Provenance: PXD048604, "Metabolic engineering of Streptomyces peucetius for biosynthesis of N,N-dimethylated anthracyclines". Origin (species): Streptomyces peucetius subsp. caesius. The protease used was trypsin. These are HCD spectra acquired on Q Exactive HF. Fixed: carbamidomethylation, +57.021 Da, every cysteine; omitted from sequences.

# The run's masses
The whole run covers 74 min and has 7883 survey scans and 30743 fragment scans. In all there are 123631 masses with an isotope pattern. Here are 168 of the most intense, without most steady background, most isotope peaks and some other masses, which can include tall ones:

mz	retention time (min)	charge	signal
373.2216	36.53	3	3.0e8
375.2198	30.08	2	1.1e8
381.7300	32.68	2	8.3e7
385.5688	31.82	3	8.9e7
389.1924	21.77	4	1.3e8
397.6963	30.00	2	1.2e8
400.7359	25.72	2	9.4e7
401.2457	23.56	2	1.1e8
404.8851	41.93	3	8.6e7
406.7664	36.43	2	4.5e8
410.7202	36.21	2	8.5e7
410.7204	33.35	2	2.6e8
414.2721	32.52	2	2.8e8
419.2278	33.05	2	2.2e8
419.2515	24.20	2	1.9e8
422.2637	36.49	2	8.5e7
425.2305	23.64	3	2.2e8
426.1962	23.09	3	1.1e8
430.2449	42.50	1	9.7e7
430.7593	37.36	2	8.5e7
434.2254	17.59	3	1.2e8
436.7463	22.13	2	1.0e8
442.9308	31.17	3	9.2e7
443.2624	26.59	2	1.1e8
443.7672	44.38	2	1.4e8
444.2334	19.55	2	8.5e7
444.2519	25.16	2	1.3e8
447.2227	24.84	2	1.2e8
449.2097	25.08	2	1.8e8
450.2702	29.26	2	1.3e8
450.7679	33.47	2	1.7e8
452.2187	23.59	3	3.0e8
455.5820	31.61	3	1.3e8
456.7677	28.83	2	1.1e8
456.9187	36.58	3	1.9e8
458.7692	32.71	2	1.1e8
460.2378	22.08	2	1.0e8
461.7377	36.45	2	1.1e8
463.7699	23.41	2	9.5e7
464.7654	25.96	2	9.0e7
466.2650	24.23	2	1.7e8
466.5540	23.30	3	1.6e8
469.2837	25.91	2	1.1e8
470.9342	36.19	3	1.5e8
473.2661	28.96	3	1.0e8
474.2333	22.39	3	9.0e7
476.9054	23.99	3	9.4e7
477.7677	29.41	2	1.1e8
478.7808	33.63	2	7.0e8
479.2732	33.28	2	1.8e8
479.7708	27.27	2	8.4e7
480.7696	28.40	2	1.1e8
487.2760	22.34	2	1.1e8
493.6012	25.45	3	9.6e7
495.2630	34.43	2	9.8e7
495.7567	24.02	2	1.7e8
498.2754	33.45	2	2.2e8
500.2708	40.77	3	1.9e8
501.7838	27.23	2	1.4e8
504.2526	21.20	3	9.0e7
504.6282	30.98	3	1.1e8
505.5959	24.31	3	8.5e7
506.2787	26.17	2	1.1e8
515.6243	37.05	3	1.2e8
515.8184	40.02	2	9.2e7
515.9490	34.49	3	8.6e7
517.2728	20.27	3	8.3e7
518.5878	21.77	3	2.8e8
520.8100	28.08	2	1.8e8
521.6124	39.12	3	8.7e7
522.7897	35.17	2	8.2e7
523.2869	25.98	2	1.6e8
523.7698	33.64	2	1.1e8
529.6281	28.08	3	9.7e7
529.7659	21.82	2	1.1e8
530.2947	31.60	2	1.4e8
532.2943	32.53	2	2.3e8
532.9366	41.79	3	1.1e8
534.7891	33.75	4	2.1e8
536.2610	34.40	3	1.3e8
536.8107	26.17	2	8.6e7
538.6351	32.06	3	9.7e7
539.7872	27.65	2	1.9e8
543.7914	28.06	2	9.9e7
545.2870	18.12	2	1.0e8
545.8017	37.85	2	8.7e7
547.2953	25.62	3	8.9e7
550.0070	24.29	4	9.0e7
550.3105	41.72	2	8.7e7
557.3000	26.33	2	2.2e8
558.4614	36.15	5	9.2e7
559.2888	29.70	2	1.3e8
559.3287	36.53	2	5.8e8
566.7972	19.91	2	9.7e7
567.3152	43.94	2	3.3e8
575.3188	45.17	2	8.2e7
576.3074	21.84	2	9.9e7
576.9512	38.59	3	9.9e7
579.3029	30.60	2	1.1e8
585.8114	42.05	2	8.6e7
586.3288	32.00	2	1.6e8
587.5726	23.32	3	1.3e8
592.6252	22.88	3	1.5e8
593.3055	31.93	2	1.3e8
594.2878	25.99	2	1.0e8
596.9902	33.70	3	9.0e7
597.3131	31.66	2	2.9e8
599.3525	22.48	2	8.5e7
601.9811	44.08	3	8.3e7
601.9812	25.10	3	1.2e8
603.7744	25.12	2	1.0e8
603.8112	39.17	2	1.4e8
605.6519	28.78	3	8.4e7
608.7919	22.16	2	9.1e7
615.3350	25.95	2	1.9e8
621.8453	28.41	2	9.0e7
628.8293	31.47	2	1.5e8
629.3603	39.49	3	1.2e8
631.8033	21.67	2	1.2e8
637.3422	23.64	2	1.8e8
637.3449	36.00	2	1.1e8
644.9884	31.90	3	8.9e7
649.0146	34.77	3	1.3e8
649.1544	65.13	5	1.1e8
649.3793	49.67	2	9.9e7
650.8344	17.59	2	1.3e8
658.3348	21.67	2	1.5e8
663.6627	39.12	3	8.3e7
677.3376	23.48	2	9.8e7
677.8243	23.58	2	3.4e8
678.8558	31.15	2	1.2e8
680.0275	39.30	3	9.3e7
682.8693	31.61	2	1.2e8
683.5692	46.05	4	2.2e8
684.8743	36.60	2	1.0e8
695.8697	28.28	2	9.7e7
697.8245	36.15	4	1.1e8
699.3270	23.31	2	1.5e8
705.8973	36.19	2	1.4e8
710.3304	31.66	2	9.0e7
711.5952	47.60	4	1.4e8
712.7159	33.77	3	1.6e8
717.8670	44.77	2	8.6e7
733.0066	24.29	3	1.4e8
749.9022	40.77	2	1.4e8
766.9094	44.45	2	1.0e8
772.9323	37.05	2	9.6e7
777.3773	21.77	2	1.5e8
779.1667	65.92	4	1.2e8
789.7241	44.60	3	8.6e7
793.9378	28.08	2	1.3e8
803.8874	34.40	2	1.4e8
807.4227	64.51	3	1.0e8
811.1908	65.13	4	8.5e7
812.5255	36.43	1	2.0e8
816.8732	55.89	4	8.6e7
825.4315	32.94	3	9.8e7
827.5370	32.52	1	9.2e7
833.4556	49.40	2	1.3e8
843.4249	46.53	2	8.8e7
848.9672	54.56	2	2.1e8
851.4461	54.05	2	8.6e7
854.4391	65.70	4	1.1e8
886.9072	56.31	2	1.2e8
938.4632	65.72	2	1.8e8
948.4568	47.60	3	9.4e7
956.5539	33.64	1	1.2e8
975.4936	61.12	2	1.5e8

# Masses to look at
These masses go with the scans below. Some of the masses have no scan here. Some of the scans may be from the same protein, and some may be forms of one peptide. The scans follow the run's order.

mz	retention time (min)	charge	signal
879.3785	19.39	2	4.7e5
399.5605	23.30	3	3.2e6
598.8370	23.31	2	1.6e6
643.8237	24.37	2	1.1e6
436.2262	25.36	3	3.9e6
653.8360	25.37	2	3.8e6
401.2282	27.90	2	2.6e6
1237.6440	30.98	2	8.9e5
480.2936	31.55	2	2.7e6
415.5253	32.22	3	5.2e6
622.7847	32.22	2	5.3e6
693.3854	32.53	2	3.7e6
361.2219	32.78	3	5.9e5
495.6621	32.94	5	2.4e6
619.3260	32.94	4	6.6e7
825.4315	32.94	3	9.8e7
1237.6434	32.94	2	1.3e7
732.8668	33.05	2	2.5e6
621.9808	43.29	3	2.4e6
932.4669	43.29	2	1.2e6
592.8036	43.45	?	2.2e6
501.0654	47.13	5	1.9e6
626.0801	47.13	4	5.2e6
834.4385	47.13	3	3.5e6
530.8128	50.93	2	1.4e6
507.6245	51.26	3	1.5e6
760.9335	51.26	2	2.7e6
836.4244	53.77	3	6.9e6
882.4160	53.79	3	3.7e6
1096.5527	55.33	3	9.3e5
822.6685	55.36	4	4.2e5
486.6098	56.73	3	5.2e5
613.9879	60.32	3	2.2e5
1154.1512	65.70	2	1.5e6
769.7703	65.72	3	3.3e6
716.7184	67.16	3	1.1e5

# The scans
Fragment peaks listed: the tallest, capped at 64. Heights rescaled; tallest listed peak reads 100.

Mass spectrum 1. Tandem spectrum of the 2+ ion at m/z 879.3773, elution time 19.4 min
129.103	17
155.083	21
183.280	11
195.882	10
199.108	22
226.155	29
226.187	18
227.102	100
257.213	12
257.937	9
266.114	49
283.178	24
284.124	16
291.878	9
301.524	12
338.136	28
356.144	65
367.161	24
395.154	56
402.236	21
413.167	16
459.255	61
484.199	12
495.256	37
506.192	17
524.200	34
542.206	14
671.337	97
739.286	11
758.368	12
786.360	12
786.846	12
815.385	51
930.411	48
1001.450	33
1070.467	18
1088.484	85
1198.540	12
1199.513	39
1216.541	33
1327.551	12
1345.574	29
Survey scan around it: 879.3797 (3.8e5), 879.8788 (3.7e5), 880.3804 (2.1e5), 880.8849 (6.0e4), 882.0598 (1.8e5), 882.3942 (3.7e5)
Matched peaks:
| m/z | ion |
|---|---|
| 402.24 | y(4) |
| 459.26 | y(5) |
| 671.34 | y(7) |
| 758.37 | y(8) |
| 815.39 | y(9) |
| 930.41 | y(10) |
| 1001.45 | y(11) |
| 1088.48 | y(12) |
| 1216.54 | y(13) |
| 1345.57 | y(14) |
| 786.36 | y(16)++ |
| 284.12 | b(3) |
| 413.17 | b(4) |
| 542.21 | b(5) |
| 1070.47 | y(12)-H2O |
| 1198.54 | y(13)-H2O |
| 1199.51 | y(13)-NH3 |
| 1327.55 | y(14)-H2O |
| 266.11 | b(3)-H2O |
| 395.15 | b(4)-H2O |
| 524.20 | b(5)-H2O |
| 739.29 | b(7)-H2O |
| 155.08 | int. GP |
| 199.11 | int. PE-CO |
| 226.16 | int. PK |
| 227.10 | int. PE |
| 283.18 | int. GPK |
| 338.14 | int. PEE-H2O |
| 356.14 | int. PEE |
| 367.16 | int. PDGP |
| 484.20 | int. PEEQ |
| 495.26 | int. PDGPK |
Candidate: EGPEEQSADGSPDGPKGT
Est. probability: 99%
Not ruled out: n/a

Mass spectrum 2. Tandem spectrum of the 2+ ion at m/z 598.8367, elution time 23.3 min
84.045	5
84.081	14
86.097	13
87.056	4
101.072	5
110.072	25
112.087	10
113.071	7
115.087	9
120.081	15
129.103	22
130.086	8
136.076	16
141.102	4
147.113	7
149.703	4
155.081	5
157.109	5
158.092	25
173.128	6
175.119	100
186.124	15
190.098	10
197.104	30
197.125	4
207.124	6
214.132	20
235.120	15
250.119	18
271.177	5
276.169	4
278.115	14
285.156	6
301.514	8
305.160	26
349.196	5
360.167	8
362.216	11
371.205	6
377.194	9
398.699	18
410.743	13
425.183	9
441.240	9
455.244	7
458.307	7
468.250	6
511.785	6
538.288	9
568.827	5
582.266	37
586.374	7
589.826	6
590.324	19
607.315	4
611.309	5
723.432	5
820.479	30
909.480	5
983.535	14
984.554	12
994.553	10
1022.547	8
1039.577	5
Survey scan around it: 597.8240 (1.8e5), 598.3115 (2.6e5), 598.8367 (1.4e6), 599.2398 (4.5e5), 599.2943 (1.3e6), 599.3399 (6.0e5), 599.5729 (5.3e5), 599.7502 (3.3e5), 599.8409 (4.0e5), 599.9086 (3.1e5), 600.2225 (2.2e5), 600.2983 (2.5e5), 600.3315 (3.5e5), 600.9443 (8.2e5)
Matched peaks:
| m/z | ion |
|---|---|
| 175.12 | y(1) |
| 458.31 | y(4) |
| 586.37 | y(5) |
| 723.43 | y(6) |
| 362.22 | y(6)++ |
| 820.48 | y(7) |
| 410.74 | y(7)++ |
| 983.54 | y(8) |
| 214.13 | b(2) |
| 377.19 | b(3) |
| 611.31 | b(5) |
| 398.70 | b(7)++ |
| 909.48 | b(8) |
| 455.24 | b(8)++ |
| 1022.55 | b(9) |
| 511.79 | b(9)++ |
| 157.11 | y(1)-H2O |
| 158.09 | y(1)-NH3 |
| 271.18 | y(2)-NH3 |
| 197.10 | b(2)-NH3 |
| 360.17 | b(3)-NH3 |
| 349.20 | a(3) |
| 589.83 | p-H2O++ |
| 590.32 | p-NH3++ |
| 207.12 | int. PH-CO |
| 235.12 | int. PH |
| 84.05 | immonium Q-NH3 |
| 86.10 | immonium L/I |
| 101.07 | immonium Q |
| 110.07 | immonium H |
| 112.09 | immonium R-NH3 |
| 136.08 | immonium Y |
Candidate: GRYPHQGLLR
Est. probability: 99%
Not ruled out: n/a

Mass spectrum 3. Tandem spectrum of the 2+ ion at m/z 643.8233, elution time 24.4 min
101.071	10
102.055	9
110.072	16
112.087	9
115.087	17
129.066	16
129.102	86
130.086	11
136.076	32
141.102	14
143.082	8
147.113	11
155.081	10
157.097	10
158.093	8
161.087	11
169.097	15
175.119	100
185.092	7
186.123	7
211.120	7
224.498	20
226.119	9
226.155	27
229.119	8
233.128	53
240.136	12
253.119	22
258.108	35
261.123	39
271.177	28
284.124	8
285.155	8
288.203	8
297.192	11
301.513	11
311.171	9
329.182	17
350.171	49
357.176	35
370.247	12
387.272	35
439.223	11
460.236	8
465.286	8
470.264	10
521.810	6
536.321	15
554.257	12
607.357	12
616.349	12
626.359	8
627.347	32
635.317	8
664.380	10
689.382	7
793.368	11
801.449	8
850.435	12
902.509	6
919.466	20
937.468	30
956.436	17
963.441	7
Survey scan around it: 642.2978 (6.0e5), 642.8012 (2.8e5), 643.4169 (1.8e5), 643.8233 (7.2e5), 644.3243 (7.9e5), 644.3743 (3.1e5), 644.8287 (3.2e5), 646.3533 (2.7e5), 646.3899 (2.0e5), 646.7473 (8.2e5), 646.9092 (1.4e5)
Matched peaks:
| m/z | ion |
|---|---|
| 253.12 | y(2) |
| 350.17 | y(3) |
| 169.10 | b(2) |
| 297.19 | b(3) |
| 465.29 | b(5) |
| 536.32 | b(6) |
| 607.36 | b(7) |
| 664.38 | b(8) |
| 937.47 | b(11) |
| 919.47 | b(11)-H2O |
| 460.24 | b(11)-H2O++ |
| 141.10 | a(2) |
| 240.14 | int. PAA |
| 311.17 | int. PAAA |
| 136.08 | immonium Y |
Candidate: APKPAAAGADSPYA
Est. probability: 99%
Not ruled out: n/a

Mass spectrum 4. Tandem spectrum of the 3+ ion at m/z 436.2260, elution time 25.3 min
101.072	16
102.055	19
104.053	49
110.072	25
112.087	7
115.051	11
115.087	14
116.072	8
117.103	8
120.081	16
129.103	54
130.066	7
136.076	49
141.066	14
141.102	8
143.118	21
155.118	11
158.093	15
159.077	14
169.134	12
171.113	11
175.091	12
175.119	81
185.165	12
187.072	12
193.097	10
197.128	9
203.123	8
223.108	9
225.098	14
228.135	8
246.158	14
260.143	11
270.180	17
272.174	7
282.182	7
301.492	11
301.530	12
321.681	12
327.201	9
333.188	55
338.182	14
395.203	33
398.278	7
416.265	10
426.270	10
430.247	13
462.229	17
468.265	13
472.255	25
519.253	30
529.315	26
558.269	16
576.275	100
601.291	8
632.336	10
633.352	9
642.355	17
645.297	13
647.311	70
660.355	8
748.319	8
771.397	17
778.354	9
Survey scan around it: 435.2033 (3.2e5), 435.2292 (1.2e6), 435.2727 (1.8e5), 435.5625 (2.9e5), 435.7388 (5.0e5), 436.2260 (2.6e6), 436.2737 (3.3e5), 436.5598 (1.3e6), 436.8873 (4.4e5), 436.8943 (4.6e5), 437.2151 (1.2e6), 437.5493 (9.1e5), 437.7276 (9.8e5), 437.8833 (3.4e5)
Matched peaks:
| m/z | ion |
|---|---|
| 175.12 | y(1) |
| 333.19 | y(3) |
| 462.23 | y(4) |
| 519.25 | y(5) |
| 576.28 | y(6) |
| 647.31 | y(7) |
| 778.35 | y(8) |
| 260.14 | b(2) |
| 430.25 | b(4) |
| 529.32 | b(5) |
| 660.36 | b(6) |
| 158.09 | y(1)-NH3 |
| 223.11 | y(4)-NH3++ |
| 558.27 | y(6)-H2O |
| 771.40 | b(8)-NH3 |
| 115.05 | int. GG |
| 141.07 | int. GT-H2O |
| 143.12 | int. AV-CO |
| 159.08 | int. GT |
| 171.11 | int. AV |
| 187.07 | int. GE |
| 270.18 | int. AVV |
| 398.28 | int. KAVV |
| 102.06 | immonium E |
| 104.05 | immonium M |
| 112.09 | immonium R-NH3 |
Candidate: MKAVVMAGGEGTR
Est. probability: 99%
Not ruled out: n/a

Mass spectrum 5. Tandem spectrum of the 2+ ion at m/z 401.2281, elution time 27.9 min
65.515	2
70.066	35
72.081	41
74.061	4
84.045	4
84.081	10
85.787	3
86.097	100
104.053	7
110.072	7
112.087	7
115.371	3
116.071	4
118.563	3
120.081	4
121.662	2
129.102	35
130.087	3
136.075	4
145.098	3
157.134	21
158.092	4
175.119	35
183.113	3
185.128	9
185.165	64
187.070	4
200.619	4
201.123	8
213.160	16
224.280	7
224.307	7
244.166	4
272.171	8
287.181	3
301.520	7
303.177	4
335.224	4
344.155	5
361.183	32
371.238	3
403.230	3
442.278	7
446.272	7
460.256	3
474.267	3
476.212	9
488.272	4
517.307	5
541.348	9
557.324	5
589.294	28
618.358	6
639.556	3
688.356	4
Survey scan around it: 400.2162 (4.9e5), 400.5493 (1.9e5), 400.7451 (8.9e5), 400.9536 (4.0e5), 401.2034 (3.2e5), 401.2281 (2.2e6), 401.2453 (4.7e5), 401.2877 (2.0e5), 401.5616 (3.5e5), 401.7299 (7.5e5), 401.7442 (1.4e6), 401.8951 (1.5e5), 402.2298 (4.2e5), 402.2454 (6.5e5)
Matched peaks:
| m/z | ion |
|---|---|
| 175.12 | y(1) |
| 361.18 | y(3) |
| 476.21 | y(4) |
| 589.29 | y(5) |
| 688.36 | y(6) |
| 213.16 | b(2) |
| 158.09 | y(1)-NH3 |
| 344.16 | y(3)-NH3 |
| 185.17 | a(2) |
| 187.07 | int. GE |
| 72.08 | immonium V |
| 84.05 | immonium E-H2O |
| 86.10 | immonium L/I |
| 112.09 | immonium R-NH3 |
Candidate: LVLDGER
Est. probability: 95%
Not ruled out: n/a

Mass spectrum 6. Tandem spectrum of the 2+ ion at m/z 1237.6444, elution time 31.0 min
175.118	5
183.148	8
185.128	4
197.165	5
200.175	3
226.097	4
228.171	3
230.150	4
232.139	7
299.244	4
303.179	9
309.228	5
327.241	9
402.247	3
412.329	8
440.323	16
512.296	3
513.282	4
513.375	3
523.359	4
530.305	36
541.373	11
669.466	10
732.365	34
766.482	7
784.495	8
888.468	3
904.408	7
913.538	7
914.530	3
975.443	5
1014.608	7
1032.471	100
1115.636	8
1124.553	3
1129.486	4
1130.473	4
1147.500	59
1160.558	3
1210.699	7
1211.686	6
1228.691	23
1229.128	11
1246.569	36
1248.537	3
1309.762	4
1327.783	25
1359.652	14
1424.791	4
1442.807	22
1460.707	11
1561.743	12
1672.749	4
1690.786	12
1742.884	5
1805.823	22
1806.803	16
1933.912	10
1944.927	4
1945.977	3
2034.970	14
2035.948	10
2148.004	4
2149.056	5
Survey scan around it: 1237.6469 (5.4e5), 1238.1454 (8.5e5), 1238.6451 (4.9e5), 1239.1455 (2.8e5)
Matched peaks:
| m/z | ion |
|---|---|
| 175.12 | y(1) |
| 232.14 | y(2) |
| 303.18 | y(3) |
| 402.25 | y(4) |
| 530.31 | y(5) |
| 732.37 | y(7) |
| 904.41 | y(9) |
| 975.44 | y(10) |
| 1032.47 | y(11) |
| 1147.50 | y(12) |
| 1246.57 | y(13) |
| 1359.65 | y(14) |
| 1460.71 | y(15) |
| 1561.74 | y(16) |
| 1690.79 | y(17) |
| 1805.82 | y(18) |
| 1933.91 | y(19) |
| 2034.97 | y(20) |
| 228.17 | b(2) |
| 327.24 | b(3) |
| 440.32 | b(4) |
| 541.37 | b(5) |
| 669.47 | b(6) |
| 784.50 | b(7) |
| 913.54 | b(8) |
| 1115.64 | b(10) |
| 1327.78 | b(12) |
| 1442.81 | b(13) |
| 513.28 | y(5)-NH3 |
| 1129.49 | y(12)-H2O |
| 1130.47 | y(12)-NH3 |
| 309.23 | b(3)-H2O |
| 523.36 | b(5)-H2O |
| 766.48 | b(7)-H2O |
| 1210.70 | b(11)-H2O |
| 1211.69 | b(11)-NH3 |
| 1309.76 | b(12)-H2O |
| 1424.79 | b(13)-H2O |
| 200.18 | a(2) |
| 299.24 | a(3) |
| 412.33 | a(4) |
| 513.38 | a(5) |
| 1229.13 | p-NH3++ |
| 230.15 | int. TK |
Candidate: KVVITKDETTIVDGAGDSDQVAGR
Est. probability: 99%
Not ruled out: n/a

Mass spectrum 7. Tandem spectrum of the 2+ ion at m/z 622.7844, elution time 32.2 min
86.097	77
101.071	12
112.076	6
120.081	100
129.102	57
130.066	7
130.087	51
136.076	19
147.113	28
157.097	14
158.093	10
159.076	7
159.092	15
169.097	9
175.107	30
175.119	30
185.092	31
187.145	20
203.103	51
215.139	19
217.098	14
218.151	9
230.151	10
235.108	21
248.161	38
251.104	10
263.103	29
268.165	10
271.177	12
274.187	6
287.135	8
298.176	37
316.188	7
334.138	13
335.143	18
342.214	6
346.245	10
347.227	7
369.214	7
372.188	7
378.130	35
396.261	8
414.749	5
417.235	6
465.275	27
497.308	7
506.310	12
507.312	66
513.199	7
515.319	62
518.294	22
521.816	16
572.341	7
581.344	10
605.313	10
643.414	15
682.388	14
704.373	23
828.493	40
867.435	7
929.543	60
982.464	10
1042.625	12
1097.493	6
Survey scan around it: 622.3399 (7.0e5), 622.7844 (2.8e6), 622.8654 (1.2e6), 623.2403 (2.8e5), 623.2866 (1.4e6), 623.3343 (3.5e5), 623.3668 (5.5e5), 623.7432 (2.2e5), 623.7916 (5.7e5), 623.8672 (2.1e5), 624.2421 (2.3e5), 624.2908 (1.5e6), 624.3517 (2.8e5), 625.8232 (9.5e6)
Matched peaks:
| m/z | ion |
|---|---|
| 147.11 | y(1) |
| 218.15 | y(2) |
| 346.25 | y(3) |
| 518.29 | y(5) |
| 704.37 | y(6) |
| 867.44 | y(7) |
| 982.46 | y(8) |
| 1097.49 | y(9) |
| 263.10 | b(2) |
| 378.13 | b(3) |
| 129.10 | y(1)-H2O |
| 130.09 | y(1)-NH3 |
| 235.11 | a(2) |
| 372.19 | int. GDKA |
| 120.08 | immonium F |
| 136.08 | immonium Y |
| 159.09 | immonium W |
Candidate: FDDYWGDKAK
Est. probability: 99%
Not ruled out: n/a

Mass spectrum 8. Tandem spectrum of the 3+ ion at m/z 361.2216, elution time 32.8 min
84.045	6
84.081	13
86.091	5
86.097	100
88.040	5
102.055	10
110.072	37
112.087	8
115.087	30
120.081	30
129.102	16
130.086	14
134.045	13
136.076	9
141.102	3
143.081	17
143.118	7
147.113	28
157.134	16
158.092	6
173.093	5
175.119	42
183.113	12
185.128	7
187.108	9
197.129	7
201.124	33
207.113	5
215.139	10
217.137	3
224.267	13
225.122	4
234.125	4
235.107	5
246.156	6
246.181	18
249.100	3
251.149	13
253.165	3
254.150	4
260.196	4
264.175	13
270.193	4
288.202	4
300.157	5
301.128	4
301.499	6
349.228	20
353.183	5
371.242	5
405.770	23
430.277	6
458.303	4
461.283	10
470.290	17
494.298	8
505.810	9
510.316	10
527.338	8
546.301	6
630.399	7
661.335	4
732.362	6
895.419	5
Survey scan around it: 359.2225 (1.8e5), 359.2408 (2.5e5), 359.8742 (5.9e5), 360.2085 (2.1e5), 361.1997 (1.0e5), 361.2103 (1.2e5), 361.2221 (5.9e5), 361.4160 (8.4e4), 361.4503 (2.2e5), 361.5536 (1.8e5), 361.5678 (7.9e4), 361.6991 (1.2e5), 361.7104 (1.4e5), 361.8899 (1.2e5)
Matched peaks:
| m/z | ion |
|---|---|
| 175.12 | y(1) |
| 527.34 | y(4) |
| 264.18 | y(4)++ |
| 349.23 | y(6)++ |
| 405.77 | y(7)++ |
| 470.29 | y(8)++ |
| 505.81 | y(9)++ |
| 143.08 | b(2) |
| 158.09 | y(1)-NH3 |
| 510.32 | y(4)-NH3 |
| 461.28 | y(8)-H2O++ |
| 115.09 | a(2) |
| 300.16 | int. ELG |
| 84.05 | immonium E-H2O |
| 86.10 | immonium L/I |
| 102.06 | immonium E |
| 112.09 | immonium R-NH3 |
Candidate: AAELGLPVRR
Est. probability: 99%
Not ruled out: n/a

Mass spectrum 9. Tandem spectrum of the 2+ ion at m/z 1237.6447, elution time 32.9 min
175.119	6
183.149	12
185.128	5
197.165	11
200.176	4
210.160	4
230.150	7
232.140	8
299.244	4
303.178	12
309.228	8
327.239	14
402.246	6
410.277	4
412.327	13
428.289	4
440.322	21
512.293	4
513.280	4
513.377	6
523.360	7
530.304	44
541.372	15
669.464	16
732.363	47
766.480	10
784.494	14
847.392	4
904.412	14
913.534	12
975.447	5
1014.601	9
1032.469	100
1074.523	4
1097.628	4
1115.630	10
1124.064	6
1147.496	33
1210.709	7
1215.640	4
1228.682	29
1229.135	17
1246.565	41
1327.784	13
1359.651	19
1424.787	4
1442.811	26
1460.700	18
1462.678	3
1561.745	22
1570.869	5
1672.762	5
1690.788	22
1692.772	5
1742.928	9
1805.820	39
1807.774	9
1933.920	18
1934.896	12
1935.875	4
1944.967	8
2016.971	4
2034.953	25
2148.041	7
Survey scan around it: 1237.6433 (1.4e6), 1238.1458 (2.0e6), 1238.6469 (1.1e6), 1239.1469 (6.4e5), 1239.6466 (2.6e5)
Same precursor as scan 6, but 2 min later. Shared peaks include scan 6's y(13), y(14), y(15), y(16), y(17), y(18), y(19) and y(20).
Matched peaks:
| m/z | ion |
|---|---|
| 175.12 | y(1) |
| 232.14 | y(2) |
| 303.18 | y(3) |
| 402.25 | y(4) |
| 530.30 | y(5) |
| 732.36 | y(7) |
| 847.39 | y(8) |
| 904.41 | y(9) |
| 975.45 | y(10) |
| 1032.47 | y(11) |
| 1147.50 | y(12) |
| 1246.57 | y(13) |
| 1359.65 | y(14) |
| 1460.70 | y(15) |
| 1561.75 | y(16) |
| 1690.79 | y(17) |
| 1805.82 | y(18) |
| 1933.92 | y(19) |
| 2034.95 | y(20) |
| 2148.04 | y(21) |
| 1074.52 | y(21)++ |
| 1124.06 | y(22)++ |
| 327.24 | b(3) |
| 440.32 | b(4) |
| 541.37 | b(5) |
| 669.46 | b(6) |
| 784.49 | b(7) |
| 913.53 | b(8) |
| 1115.63 | b(10) |
| 1327.78 | b(12) |
| 1442.81 | b(13) |
| 1570.87 | b(15) |
| 1742.93 | b(17) |
| 1944.97 | b(19) |
| 513.28 | y(5)-NH3 |
| 210.16 | b(2)-H2O |
| 309.23 | b(3)-H2O |
| 523.36 | b(5)-H2O |
| 766.48 | b(7)-H2O |
| 1097.63 | b(10)-H2O |
| 1210.71 | b(11)-H2O |
| 1424.79 | b(13)-H2O |
| 200.18 | a(2) |
| 299.24 | a(3) |
| 412.33 | a(4) |
| 513.38 | a(5) |
| 1229.14 | p-NH3++ |
| 230.15 | int. TK |
Candidate: KVVITKDETTIVDGAGDSDQVAGR
Est. probability: 99%
Not ruled out: n/a

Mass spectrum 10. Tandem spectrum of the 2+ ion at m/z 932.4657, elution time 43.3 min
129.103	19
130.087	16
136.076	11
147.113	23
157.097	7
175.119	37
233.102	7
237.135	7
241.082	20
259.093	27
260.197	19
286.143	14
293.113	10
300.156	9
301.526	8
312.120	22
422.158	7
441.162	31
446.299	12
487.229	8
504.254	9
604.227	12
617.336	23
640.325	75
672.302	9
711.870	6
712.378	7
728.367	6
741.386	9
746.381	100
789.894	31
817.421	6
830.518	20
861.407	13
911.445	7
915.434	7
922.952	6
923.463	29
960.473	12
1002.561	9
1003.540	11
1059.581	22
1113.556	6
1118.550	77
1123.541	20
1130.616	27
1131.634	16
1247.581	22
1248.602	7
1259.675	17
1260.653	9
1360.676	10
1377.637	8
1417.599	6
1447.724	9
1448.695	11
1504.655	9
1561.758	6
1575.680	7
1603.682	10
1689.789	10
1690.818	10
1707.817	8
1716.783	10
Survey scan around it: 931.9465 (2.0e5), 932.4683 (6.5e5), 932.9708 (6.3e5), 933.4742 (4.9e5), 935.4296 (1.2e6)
Matched peaks:
| m/z | ion |
|---|---|
| 175.12 | y(1) |
| 504.25 | y(5) |
| 617.34 | y(6) |
| 746.38 | y(7) |
| 861.41 | y(8) |
| 960.47 | y(9) |
| 1123.54 | y(10) |
| 640.33 | y(11)++ |
| 789.89 | y(14)++ |
| 1707.82 | y(15) |
| 157.10 | b(2) |
| 286.14 | b(3) |
| 741.39 | b(7) |
| 1003.54 | b(9) |
| 1118.55 | b(10) |
| 1247.58 | b(11) |
| 1360.68 | b(12) |
| 1447.72 | b(13) |
| 1561.76 | b(15) |
| 1689.79 | b(16) |
| 487.23 | y(5)-NH3 |
| 728.37 | y(7)-H2O |
| 1377.64 | y(12)-NH3 |
| 1448.70 | y(13)-NH3 |
| 1690.82 | y(15)-NH3 |
| 129.10 | a(2) |
| 923.46 | p-H2O++ |
| 300.16 | int. GEL |
| 136.08 | immonium Y |
Candidate: VGELADRYVDELSGGQR
Est. probability: 99%
Not ruled out: n/a

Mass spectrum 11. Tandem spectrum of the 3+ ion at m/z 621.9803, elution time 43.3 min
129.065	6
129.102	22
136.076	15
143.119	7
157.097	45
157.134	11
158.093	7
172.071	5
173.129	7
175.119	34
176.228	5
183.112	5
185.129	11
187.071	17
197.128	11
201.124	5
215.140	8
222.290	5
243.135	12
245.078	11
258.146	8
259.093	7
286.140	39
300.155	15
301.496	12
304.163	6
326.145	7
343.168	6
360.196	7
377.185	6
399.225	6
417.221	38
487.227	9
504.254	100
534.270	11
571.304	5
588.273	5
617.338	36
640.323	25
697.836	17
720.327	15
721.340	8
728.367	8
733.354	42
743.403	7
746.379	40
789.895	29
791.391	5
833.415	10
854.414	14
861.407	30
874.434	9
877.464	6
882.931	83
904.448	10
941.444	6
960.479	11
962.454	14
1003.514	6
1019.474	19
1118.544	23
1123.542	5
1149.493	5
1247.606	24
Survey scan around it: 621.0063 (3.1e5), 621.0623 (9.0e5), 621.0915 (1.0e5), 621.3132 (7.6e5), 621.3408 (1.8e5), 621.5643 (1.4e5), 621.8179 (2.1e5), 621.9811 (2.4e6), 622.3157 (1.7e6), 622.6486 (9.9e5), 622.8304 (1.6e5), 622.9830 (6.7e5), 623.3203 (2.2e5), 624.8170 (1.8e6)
The same neutral mass as scan 10, at another charge and at about the same time. Shared peaks include scan 10's y(5), y(6), y(7), y(8), y(9), y(10), y(11)++ and y(14)++.
Matched peaks:
| m/z | ion |
|---|---|
| 175.12 | y(1) |
| 360.20 | y(3) |
| 417.22 | y(4) |
| 504.25 | y(5) |
| 617.34 | y(6) |
| 746.38 | y(7) |
| 861.41 | y(8) |
| 960.48 | y(9) |
| 1123.54 | y(10) |
| 640.32 | y(11)++ |
| 697.84 | y(12)++ |
| 733.35 | y(13)++ |
| 789.90 | y(14)++ |
| 854.41 | y(15)++ |
| 882.93 | y(16)++ |
| 157.10 | b(2) |
| 286.14 | b(3) |
| 399.23 | b(4) |
| 904.45 | b(8) |
| 1003.51 | b(9) |
| 1118.54 | b(10) |
| 1247.61 | b(11) |
| 158.09 | y(1)-NH3 |
| 343.17 | y(3)-NH3 |
| 487.23 | y(5)-NH3 |
| 728.37 | y(7)-H2O |
| 129.10 | a(2) |
| 258.15 | a(3) |
| 157.13 | int. LA-CO |
| 173.13 | int. LS-CO |
| 183.11 | int. LS-H2O |
| 185.13 | int. LA |
| 187.07 | int. GE |
| 201.12 | int. LS |
| 215.14 | int. EL-CO |
| 243.14 | int. EL |
| 245.08 | int. DE |
| 300.16 | int. GEL |
| 534.27 | int. DRYV |
| 136.08 | immonium Y |
Candidate: VGELADRYVDELSGGQR
Est. probability: 99%
Not ruled out: n/a

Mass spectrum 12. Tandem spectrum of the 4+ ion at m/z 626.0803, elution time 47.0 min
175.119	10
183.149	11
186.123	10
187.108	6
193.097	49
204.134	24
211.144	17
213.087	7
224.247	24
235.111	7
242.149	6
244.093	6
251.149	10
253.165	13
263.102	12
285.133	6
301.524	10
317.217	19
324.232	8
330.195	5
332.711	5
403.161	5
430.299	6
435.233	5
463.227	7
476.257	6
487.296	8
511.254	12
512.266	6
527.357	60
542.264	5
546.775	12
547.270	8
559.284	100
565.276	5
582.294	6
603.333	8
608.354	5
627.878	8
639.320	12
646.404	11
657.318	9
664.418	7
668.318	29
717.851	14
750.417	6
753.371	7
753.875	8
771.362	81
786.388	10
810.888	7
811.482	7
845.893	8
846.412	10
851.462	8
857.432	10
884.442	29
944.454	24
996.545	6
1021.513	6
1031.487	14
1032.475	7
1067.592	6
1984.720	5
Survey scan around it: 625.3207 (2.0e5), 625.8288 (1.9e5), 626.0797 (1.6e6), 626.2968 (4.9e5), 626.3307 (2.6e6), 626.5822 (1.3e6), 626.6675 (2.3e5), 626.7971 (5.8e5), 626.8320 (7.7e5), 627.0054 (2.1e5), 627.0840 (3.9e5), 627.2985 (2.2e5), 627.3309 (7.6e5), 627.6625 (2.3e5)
Matched peaks:
| m/z | ion |
|---|---|
| 204.13 | y(2) |
| 317.22 | y(3) |
| 430.30 | y(4) |
| 527.36 | y(5) |
| 664.42 | y(6) |
| 332.71 | y(6)++ |
| 811.48 | y(7) |
| 1067.59 | y(10) |
| 559.28 | b(5) |
| 771.36 | b(7) |
| 884.44 | b(8) |
| 1021.51 | b(9) |
| 511.25 | b(9)++ |
| 546.78 | b(10)++ |
| 582.29 | b(11)++ |
| 668.32 | b(13)++ |
| 717.85 | b(14)++ |
| 753.37 | b(15)++ |
| 186.12 | y(2)-H2O |
| 187.11 | y(2)-NH3 |
| 253.17 | b(2)-NH3 |
| 542.26 | b(5)-NH3 |
| 639.32 | b(6)-NH3 |
| 183.15 | int. PL-CO |
| 211.14 | int. PL |
| 213.09 | int. DP |
| 244.09 | int. AGD |
| 251.15 | int. IH |
| 285.13 | int. FH |
| 463.23 | int. PDIH |
| 753.88 | b(15)++ M+1 |
Candidate: LRSSDPDIHAAGDVANAFHPLLGK
Est. probability: 99%
Not ruled out: n/a

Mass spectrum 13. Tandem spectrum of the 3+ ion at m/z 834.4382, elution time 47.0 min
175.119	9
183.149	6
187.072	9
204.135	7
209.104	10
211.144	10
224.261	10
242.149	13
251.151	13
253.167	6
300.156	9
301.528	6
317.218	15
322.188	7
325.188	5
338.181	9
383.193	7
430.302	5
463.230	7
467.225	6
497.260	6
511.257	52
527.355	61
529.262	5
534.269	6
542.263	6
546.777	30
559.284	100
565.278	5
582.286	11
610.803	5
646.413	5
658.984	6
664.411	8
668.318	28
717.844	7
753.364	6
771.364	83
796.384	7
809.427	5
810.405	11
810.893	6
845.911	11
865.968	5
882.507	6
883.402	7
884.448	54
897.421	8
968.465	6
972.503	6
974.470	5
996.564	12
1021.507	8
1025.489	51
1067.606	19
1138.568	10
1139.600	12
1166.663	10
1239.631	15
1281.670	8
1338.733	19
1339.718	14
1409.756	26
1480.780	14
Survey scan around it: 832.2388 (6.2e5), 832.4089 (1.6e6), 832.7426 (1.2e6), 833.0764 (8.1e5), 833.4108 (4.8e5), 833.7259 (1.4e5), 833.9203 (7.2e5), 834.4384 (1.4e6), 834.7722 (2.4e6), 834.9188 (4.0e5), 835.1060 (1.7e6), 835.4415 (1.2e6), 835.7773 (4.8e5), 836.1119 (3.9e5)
The same neutral mass as scan 12, at another charge and at about the same time. Shared peaks include that scan's b(14)++, b(15)++, y(2), y(3), y(4), y(5), y(6) and y(10).
Matched peaks:
| m/z | ion |
|---|---|
| 204.14 | y(2) |
| 317.22 | y(3) |
| 430.30 | y(4) |
| 527.36 | y(5) |
| 664.41 | y(6) |
| 882.51 | y(8) |
| 996.56 | y(9) |
| 1067.61 | y(10) |
| 1166.66 | y(11) |
| 1338.73 | y(13) |
| 1409.76 | y(14) |
| 1480.78 | y(15) |
| 809.43 | y(16)++ |
| 865.97 | y(17)++ |
| 559.28 | b(5) |
| 771.36 | b(7) |
| 884.45 | b(8) |
| 1021.51 | b(9) |
| 511.26 | b(9)++ |
| 546.78 | b(10)++ |
| 582.29 | b(11)++ |
| 610.80 | b(12)++ |
| 668.32 | b(13)++ |
| 717.84 | b(14)++ |
| 753.36 | b(15)++ |
| 845.91 | b(17)++ |
| 253.17 | b(2)-NH3 |
| 542.26 | b(5)-NH3 |
| 183.15 | int. PL-CO |
| 209.10 | int. HA |
| 211.14 | int. PL |
| 251.15 | int. IH |
| 322.19 | int. IHA |
| 463.23 | int. PDIH |
| 534.27 | int. PDIHA |
Candidate: LRSSDPDIHAAGDVANAFHPLLGK
Est. probability: 99%
Not ruled out: n/a

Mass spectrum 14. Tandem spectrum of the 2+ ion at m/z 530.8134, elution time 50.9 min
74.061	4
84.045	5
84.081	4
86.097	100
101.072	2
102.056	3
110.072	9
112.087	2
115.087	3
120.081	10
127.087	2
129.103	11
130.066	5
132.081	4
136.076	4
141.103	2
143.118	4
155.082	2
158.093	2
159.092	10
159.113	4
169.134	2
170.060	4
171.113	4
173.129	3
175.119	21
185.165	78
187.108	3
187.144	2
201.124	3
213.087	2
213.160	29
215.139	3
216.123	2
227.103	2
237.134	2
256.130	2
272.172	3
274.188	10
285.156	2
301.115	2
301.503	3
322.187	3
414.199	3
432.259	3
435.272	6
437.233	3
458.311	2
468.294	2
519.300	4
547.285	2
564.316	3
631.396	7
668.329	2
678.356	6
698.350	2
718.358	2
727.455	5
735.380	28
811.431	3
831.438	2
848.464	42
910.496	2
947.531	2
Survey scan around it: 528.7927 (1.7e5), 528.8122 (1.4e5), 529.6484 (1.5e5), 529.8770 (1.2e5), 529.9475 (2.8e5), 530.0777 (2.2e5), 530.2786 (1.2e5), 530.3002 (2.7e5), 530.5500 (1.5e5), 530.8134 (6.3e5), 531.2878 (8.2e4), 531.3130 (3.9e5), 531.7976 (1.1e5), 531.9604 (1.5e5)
Matched peaks:
| m/z | ion |
|---|---|
| 175.12 | y(1) |
| 322.19 | y(2) |
| 435.27 | y(3) |
| 564.32 | y(4) |
| 678.36 | y(5) |
| 735.38 | y(6) |
| 848.46 | y(7) |
| 947.53 | y(8) |
| 213.16 | b(2) |
| 158.09 | y(1)-NH3 |
| 547.29 | y(4)-NH3 |
| 718.36 | y(6)-NH3 |
| 831.44 | y(7)-NH3 |
| 185.17 | a(2) |
| 143.12 | int. LG-CO |
| 171.11 | int. LG |
| 285.16 | int. LGN |
| 301.12 | int. GNE |
| 414.20 | int. LGNE |
| 84.05 | immonium E-H2O |
| 86.10 | immonium L/I |
| 102.06 | immonium E |
| 112.09 | immonium R-NH3 |
| 120.08 | immonium F |
Candidate: LVLGNEIFR
Est. probability: 99%
Not ruled out: n/a

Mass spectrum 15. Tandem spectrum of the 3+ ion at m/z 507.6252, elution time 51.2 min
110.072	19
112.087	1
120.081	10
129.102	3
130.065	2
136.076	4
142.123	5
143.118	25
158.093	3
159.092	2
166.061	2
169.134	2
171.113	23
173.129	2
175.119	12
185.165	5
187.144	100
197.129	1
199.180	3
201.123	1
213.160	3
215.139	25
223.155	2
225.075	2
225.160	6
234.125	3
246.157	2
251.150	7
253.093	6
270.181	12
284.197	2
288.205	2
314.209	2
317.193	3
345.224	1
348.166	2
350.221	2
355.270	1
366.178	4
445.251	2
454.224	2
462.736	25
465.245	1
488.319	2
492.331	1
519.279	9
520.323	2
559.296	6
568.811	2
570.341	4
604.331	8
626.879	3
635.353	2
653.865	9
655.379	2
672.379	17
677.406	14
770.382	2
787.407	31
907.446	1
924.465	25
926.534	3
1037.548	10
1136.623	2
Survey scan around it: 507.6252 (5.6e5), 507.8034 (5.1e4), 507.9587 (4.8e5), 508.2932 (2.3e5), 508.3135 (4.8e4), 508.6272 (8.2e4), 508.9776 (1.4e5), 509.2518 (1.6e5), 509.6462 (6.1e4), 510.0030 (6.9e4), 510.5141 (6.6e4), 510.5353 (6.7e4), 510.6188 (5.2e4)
Matched peaks:
| m/z | ion |
|---|---|
| 175.12 | y(1) |
| 246.16 | y(2) |
| 317.19 | y(3) |
| 445.25 | y(4) |
| 559.30 | y(5) |
| 672.38 | y(6) |
| 787.41 | y(7) |
| 924.47 | y(8) |
| 462.74 | y(8)++ |
| 1037.55 | y(9) |
| 519.28 | y(9)++ |
| 1136.62 | y(10) |
| 568.81 | y(10)++ |
| 604.33 | y(11)++ |
| 653.87 | y(12)++ |
| 215.14 | b(2) |
| 314.21 | b(3) |
| 158.09 | y(1)-NH3 |
| 770.38 | y(7)-NH3 |
| 907.45 | y(8)-NH3 |
| 454.22 | y(8)-NH3++ |
| 197.13 | b(2)-H2O |
| 187.14 | a(2) |
| 143.12 | int. VA-CO |
| 171.11 | int. VA |
| 185.17 | int. LV-CO |
| 213.16 | int. LV |
| 223.16 | int. LH-CO |
| 251.15 | int. LH |
| 253.09 | int. HD |
| 270.18 | int. VAV |
| 284.20 | int. LVA |
| 350.22 | int. VLH |
| 366.18 | int. LHD |
| 465.25 | int. VLHD |
| 110.07 | immonium H |
| 112.09 | immonium R-NH3 |
Candidate: TLVAVLHDLNQAAR
Est. probability: 99%
Not ruled out: n/a

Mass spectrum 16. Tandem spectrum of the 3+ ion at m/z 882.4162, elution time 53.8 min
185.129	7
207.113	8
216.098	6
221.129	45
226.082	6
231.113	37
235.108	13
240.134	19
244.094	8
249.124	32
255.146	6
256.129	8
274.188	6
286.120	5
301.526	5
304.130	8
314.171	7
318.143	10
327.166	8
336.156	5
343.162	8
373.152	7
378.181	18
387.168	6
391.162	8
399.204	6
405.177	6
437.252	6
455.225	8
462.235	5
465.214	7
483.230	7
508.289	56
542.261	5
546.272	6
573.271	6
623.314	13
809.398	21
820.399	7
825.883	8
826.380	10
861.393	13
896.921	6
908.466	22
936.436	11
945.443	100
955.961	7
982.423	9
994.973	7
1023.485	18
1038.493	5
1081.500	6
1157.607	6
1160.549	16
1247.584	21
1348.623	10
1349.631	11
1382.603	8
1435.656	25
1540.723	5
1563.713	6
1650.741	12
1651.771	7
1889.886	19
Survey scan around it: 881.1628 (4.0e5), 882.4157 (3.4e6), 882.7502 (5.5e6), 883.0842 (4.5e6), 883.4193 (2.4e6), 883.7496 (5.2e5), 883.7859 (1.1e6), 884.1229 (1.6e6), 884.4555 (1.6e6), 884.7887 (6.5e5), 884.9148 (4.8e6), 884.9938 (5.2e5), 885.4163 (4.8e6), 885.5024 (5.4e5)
Matched peaks:
| m/z | ion |
|---|---|
| 274.19 | y(2) |
| 437.25 | y(3) |
| 508.29 | y(4) |
| 623.31 | y(5) |
| 809.40 | y(6) |
| 908.47 | y(7) |
| 1023.49 | y(8) |
| 1160.55 | y(9) |
| 1247.58 | y(10) |
| 1348.62 | y(11) |
| 1435.66 | y(12) |
| 1563.71 | y(13) |
| 1650.74 | y(14) |
| 825.88 | y(14)++ |
| 861.39 | y(15)++ |
| 896.92 | y(16)++ |
| 1889.89 | y(17) |
| 945.44 | y(17)++ |
| 994.97 | y(18)++ |
| 1038.49 | y(19)++ |
| 249.12 | b(2) |
| 483.23 | b(4) |
| 936.44 | y(17)-H2O++ |
| 231.11 | b(2)-H2O |
| 378.18 | b(3)-H2O |
| 465.21 | b(4)-H2O |
| 221.13 | a(2) |
| 207.11 | int. FS-CO |
| 216.10 | int. SQ |
| 235.11 | int. FS |
| 240.13 | int. PAA |
| 318.14 | int. TFS-H2O |
| 327.17 | int. PAAS |
| 336.16 | int. TFS |
| 373.15 | int. WDA |
| 455.23 | int. PAASQ |
| 542.26 | int. PAASQS |
| 826.38 | y(14)++ M+1 |
| 1349.63 | y(11) M+1 |
Candidate: FTFSSSVPAASQSTSHDVWDAYVR
Est. probability: 99%
Not ruled out: n/a

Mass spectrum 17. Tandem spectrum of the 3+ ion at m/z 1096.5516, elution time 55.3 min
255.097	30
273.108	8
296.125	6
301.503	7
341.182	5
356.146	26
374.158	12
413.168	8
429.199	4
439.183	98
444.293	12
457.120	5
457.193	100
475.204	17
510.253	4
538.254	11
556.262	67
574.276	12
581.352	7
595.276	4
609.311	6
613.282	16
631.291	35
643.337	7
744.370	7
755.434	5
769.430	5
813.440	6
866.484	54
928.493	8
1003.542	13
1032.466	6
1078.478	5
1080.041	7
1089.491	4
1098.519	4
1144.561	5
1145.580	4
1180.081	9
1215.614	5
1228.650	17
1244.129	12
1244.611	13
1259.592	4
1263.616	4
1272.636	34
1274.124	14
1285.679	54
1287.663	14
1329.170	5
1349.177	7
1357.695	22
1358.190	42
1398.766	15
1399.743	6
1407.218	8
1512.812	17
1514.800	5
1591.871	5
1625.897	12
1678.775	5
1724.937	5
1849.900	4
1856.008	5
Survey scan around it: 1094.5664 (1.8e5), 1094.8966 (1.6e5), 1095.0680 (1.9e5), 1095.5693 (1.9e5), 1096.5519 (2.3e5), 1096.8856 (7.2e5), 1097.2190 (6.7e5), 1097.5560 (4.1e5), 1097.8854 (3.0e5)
Matched peaks:
| m/z | ion |
|---|---|
| 444.29 | y(4) |
| 581.35 | y(5) |
| 769.43 | y(7) |
| 866.48 | y(8) |
| 1003.54 | y(9) |
| 1228.65 | y(11) |
| 1285.68 | y(12) |
| 643.34 | y(12)++ |
| 1398.77 | y(13) |
| 1512.81 | y(14) |
| 1625.90 | y(15) |
| 813.44 | y(15)++ |
| 1724.94 | y(16) |
| 1856.01 | y(17) |
| 928.49 | y(17)++ |
| 1080.04 | y(20)++ |
| 1144.56 | y(21)++ |
| 1180.08 | y(22)++ |
| 1215.61 | y(23)++ |
| 1244.13 | y(24)++ |
| 1272.64 | y(25)++ |
| 1329.17 | y(26)++ |
| 1357.70 | y(27)++ |
| 1407.22 | y(28)++ |
| 273.11 | b(2) |
| 374.16 | b(3) |
| 475.20 | b(4) |
| 574.28 | b(5) |
| 631.29 | b(6) |
| 744.37 | b(7) |
| 1263.62 | y(25)-H2O++ |
| 1349.18 | y(27)-NH3++ |
| 255.10 | b(2)-H2O |
| 356.15 | b(3)-H2O |
| 457.19 | b(4)-H2O |
| 556.26 | b(5)-H2O |
| 613.28 | b(6)-H2O |
| 1358.19 | y(27)++ M+1 |
Candidate: [Acetyl]-TETTVGIGGAAESTDMVLNIGPQHPSTHGVLR
Est. probability: 99%
Not ruled out: n/a

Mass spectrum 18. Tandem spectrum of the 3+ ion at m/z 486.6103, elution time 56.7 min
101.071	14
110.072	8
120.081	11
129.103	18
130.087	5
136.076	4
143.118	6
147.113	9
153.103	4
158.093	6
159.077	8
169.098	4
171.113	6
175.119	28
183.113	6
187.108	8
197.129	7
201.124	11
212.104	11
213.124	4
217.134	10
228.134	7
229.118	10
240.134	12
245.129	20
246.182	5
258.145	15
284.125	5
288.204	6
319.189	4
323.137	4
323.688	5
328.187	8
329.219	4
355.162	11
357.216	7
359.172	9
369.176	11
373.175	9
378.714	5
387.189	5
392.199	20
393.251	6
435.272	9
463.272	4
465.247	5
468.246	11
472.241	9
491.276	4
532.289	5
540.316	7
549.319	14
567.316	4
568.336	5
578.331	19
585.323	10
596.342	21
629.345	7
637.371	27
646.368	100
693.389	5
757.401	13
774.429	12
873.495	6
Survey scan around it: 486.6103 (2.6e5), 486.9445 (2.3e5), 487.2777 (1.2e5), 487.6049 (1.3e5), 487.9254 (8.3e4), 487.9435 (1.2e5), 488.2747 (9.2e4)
Matched peaks:
| m/z | ion |
|---|---|
| 175.12 | y(1) |
| 288.20 | y(2) |
| 435.27 | y(3) |
| 549.32 | y(4) |
| 646.37 | y(5) |
| 323.69 | y(5)++ |
| 774.43 | y(6) |
| 873.50 | y(7) |
| 229.12 | b(2) |
| 328.19 | b(3) |
| 585.32 | b(6) |
| 158.09 | y(1)-NH3 |
| 532.29 | y(4)-NH3 |
| 629.35 | y(5)-NH3 |
| 757.40 | y(6)-NH3 |
| 468.25 | b(5)-H2O |
| 567.32 | b(6)-H2O |
| 201.12 | a(2) |
| 143.12 | int. AV-CO |
| 159.08 | int. SA |
| 169.10 | int. VS-H2O |
| 171.11 | int. AV |
| 187.11 | int. VS |
| 212.10 | int. PN |
| 228.13 | int. VQ |
| 240.13 | int. VSA-H2O |
| 258.15 | int. VSA |
| 357.22 | int. VSAV |
| 359.17 | int. PNF |
| 373.18 | int. DVSA |
| 101.07 | immonium Q |
| 120.08 | immonium F |
Candidate: LDVSAVVQPNFLR
Est. probability: 99%
Not ruled out: n/a

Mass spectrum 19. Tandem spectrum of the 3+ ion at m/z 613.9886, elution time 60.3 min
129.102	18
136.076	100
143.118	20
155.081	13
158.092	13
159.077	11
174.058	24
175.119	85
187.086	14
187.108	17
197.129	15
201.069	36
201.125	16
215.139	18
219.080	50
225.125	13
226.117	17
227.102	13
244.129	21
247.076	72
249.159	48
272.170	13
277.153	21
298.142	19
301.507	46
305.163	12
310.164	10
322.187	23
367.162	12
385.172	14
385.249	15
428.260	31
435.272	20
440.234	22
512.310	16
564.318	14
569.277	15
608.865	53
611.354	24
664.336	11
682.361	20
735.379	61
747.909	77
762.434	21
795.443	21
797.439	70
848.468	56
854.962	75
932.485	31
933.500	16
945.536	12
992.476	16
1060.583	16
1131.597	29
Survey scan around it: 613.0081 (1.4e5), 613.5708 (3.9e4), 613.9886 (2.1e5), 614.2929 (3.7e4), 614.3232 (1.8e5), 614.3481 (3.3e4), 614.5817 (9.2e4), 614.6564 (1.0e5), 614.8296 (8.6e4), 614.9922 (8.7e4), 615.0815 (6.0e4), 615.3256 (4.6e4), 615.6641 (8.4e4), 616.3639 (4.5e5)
Relative to scan 14, this peptide measures about 779.33 Da heavier. Recurring here: that scan's y(1), y(2), y(3), y(4), y(6) and y(7). Shifted by that mass: scan 14's b(2) to 992.48 (b(8) here).
Matched peaks:
| m/z | ion |
|---|---|
| 175.12 | y(1) |
| 322.19 | y(2) |
| 435.27 | y(3) |
| 564.32 | y(4) |
| 735.38 | y(6) |
| 848.47 | y(7) |
| 608.87 | y(10)++ |
| 747.91 | y(12)++ |
| 797.44 | y(13)++ |
| 854.96 | y(14)++ |
| 247.08 | b(2) |
| 992.48 | b(8) |
| 158.09 | y(1)-NH3 |
| 305.16 | y(2)-NH3 |
| 219.08 | a(2) |
| 136.08 | immonium Y |
Candidate: MDVYDRLVLGNEIFR
Est. probability: 99%
Not ruled out: n/a

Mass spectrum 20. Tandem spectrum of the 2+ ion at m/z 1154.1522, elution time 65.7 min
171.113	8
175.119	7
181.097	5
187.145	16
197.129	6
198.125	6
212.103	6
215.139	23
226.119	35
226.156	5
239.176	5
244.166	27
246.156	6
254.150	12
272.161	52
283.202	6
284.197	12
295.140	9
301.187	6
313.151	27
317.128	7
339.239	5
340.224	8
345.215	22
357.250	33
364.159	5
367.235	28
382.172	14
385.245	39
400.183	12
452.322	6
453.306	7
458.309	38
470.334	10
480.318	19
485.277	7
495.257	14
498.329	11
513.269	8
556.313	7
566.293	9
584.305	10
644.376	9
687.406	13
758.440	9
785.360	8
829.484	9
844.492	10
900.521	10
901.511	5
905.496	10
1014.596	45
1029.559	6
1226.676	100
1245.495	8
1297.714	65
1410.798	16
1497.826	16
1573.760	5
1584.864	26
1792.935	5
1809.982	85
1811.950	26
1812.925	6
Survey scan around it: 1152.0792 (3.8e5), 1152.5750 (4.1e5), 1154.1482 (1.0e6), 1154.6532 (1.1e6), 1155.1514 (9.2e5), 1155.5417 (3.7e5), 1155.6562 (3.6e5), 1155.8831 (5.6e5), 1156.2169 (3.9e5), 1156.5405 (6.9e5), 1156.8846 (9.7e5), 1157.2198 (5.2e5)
Matched peaks:
| m/z | ion |
|---|---|
| 175.12 | y(1) |
| 246.16 | y(2) |
| 458.31 | y(4) |
| 644.38 | y(6) |
| 844.49 | y(8) |
| 1014.60 | y(10) |
| 1226.68 | y(12) |
| 1297.71 | y(13) |
| 1410.80 | y(14) |
| 1497.83 | y(15) |
| 1584.86 | y(16) |
| 1809.98 | y(18) |
| 905.50 | y(18)++ |
| 215.14 | b(2) |
| 272.16 | b(3) |
| 385.25 | b(4) |
| 498.33 | b(5) |
| 556.31 | y(5)-NH3 |
| 1792.94 | y(18)-NH3 |
| 197.13 | b(2)-H2O |
| 254.15 | b(3)-H2O |
| 367.24 | b(4)-H2O |
| 480.32 | b(5)-H2O |
| 187.15 | a(2) |
| 244.17 | a(3) |
| 357.25 | a(4) |
| 470.33 | a(5) |
| 171.11 | int. LG |
| 198.13 | int. PQ-CO |
| 226.12 | int. PQ |
| 284.20 | int. LGL |
| 295.14 | int. PQS-H2O |
| 313.15 | int. PQS |
| 400.18 | int. PQSS |
| 513.27 | int. PQSSI |
| 584.31 | int. PQSSIA |
Candidate: TLGLLPQSSIAPDGITVADLVAR
Est. probability: 99%
Not ruled out: n/a

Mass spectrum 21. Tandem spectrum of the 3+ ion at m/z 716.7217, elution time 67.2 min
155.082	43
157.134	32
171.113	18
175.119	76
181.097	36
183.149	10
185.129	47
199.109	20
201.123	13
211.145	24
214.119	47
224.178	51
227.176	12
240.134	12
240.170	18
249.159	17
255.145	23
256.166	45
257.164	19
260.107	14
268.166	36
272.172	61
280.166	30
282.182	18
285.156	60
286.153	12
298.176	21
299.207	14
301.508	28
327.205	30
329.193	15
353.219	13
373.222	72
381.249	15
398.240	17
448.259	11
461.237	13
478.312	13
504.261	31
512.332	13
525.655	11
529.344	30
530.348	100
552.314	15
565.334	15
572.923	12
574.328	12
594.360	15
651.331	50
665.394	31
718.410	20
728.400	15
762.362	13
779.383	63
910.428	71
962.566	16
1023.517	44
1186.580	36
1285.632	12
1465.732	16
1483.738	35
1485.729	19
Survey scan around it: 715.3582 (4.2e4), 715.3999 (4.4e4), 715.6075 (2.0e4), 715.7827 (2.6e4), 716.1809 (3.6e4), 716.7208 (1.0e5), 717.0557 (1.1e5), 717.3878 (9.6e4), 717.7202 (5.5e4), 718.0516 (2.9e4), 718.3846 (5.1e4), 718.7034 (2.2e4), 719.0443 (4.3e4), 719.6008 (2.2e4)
Matched peaks:
| m/z | ion |
|---|---|
| 175.12 | y(1) |
| 272.17 | y(2) |
| 373.22 | y(3) |
| 504.26 | y(4) |
| 651.33 | y(5) |
| 779.38 | y(6) |
| 910.43 | y(7) |
| 1023.52 | y(8) |
| 1186.58 | y(9) |
| 1285.63 | y(10) |
| 1483.74 | y(12) |
| 185.13 | b(2) |
| 256.17 | b(3) |
| 327.21 | b(4) |
| 398.24 | b(5) |
| 552.31 | b(7) |
| 665.39 | b(8) |
| 962.57 | b(11) |
| 255.15 | y(2)-NH3 |
| 762.36 | y(6)-NH3 |
| 1465.73 | y(12)-H2O |
| 157.13 | a(2) |
| 299.21 | a(4) |
| 155.08 | int. PG |
| 171.11 | int. GI |
| 181.10 | int. PT-H2O |
| 183.15 | int. IP-CO |
| 199.11 | int. PT |
| 201.12 | int. TV |
| 211.15 | int. IP |
| 214.12 | int. AAA |
| 240.13 | int. AAP |
| 260.11 | int. MQ |
| 268.17 | int. PGI |
| 280.17 | int. PTV-H2O |
| 285.16 | int. AAAA |
| 298.18 | int. PTV |
| 461.24 | int. PTVY |
| 565.33 | int. PGIPTV |
| 574.33 | int. PTVYL |
Candidate: IAAAAPGIPTVYLMQFMTPR
Est. probability: 95%
Not ruled out: n/a

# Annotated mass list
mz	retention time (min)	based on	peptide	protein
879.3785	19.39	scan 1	EGPEEQSADGSPDGPKGT	-
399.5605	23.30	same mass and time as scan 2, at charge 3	GRYPHQGLLR	ABC transporter ATP-binding protein (A0ABY6I3F8)
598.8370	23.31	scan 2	GRYPHQGLLR	ABC transporter ATP-binding protein (A0ABY6I3F8)
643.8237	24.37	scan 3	APKPAAAGADSPYA	cpfC
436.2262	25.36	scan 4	MKAVVMAGGEGTR	-
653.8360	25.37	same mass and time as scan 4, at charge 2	MKAVVMAGGEGTR	-
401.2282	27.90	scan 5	LVLDGER	nuoD
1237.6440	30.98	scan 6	KVVITKDETTIVDGAGDSDQVAGR	-
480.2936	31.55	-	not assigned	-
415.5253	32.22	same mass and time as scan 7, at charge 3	FDDYWGDKAK	-
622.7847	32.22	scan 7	FDDYWGDKAK	-
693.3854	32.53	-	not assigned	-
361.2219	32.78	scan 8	AAELGLPVRR	cpfC
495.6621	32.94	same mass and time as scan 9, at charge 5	KVVITKDETTIVDGAGDSDQVAGR	-
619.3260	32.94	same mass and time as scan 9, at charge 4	KVVITKDETTIVDGAGDSDQVAGR	-
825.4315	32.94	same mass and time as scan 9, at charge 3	KVVITKDETTIVDGAGDSDQVAGR	-
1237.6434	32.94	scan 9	KVVITKDETTIVDGAGDSDQVAGR	-
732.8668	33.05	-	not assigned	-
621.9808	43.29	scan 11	VGELADRYVDELSGGQR	ABC transporter ATP-binding protein (A0ABY6I3F8)
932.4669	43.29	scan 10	VGELADRYVDELSGGQR	ABC transporter ATP-binding protein (A0ABY6I3F8)
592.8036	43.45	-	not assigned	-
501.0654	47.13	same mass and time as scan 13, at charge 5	LRSSDPDIHAAGDVANAFHPLLGK	-
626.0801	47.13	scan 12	LRSSDPDIHAAGDVANAFHPLLGK	-
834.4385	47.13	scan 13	LRSSDPDIHAAGDVANAFHPLLGK	-
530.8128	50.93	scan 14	LVLGNEIFR	nuoD
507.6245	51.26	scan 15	TLVAVLHDLNQAAR	ABC transporter ATP-binding protein (A0ABY6I3F8)
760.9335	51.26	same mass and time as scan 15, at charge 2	TLVAVLHDLNQAAR	ABC transporter ATP-binding protein (A0ABY6I3F8)
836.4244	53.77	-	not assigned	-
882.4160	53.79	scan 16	FTFSSSVPAASQSTSHDVWDAYVR	-
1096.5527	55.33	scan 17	[Acetyl]-TETTVGIGGAAESTDMVLNIGPQHPSTHGVLR	nuoD
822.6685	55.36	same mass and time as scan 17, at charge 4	[Acetyl]-TETTVGIGGAAESTDMVLNIGPQHPSTHGVLR	nuoD
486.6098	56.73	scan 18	LDVSAVVQPNFLR	-
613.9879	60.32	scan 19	MDVYDRLVLGNEIFR	nuoD
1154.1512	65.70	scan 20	TLGLLPQSSIAPDGITVADLVAR	ABC transporter ATP-binding protein (A0ABY6I3F8)
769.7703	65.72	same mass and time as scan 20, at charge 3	TLGLLPQSSIAPDGITVADLVAR	ABC transporter ATP-binding protein (A0ABY6I3F8)
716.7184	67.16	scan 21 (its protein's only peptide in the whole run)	IAAAAPGIPTVYLMQFMTPR	Glycerophosphodiester phosphodiesterase (A0ABY6I884) (rests on one peptide)

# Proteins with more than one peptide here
- Scans 2, 10, 11, 15 and 20: 4 peptides of ABC transporter ATP-binding protein (OGH68_07720, A0ABY6I3F8). These scans cover residues 82-114, 133-149 and 196-209 of its 272 residues.
- Scans 3 and 8: 2 peptides of Coproporphyrin III ferrochelatase (cpfC, A0ABY6ID40). These scans cover residues 299-308 and 362-375 of its 375 residues.
- Scans 5, 14, 17 and 19: 4 peptides of NADH-quinone oxidoreductase subunit D (nuoD, A0ABY6ICL7). These scans cover residues 2-33, 36-42 and 192-206 of its 380 residues.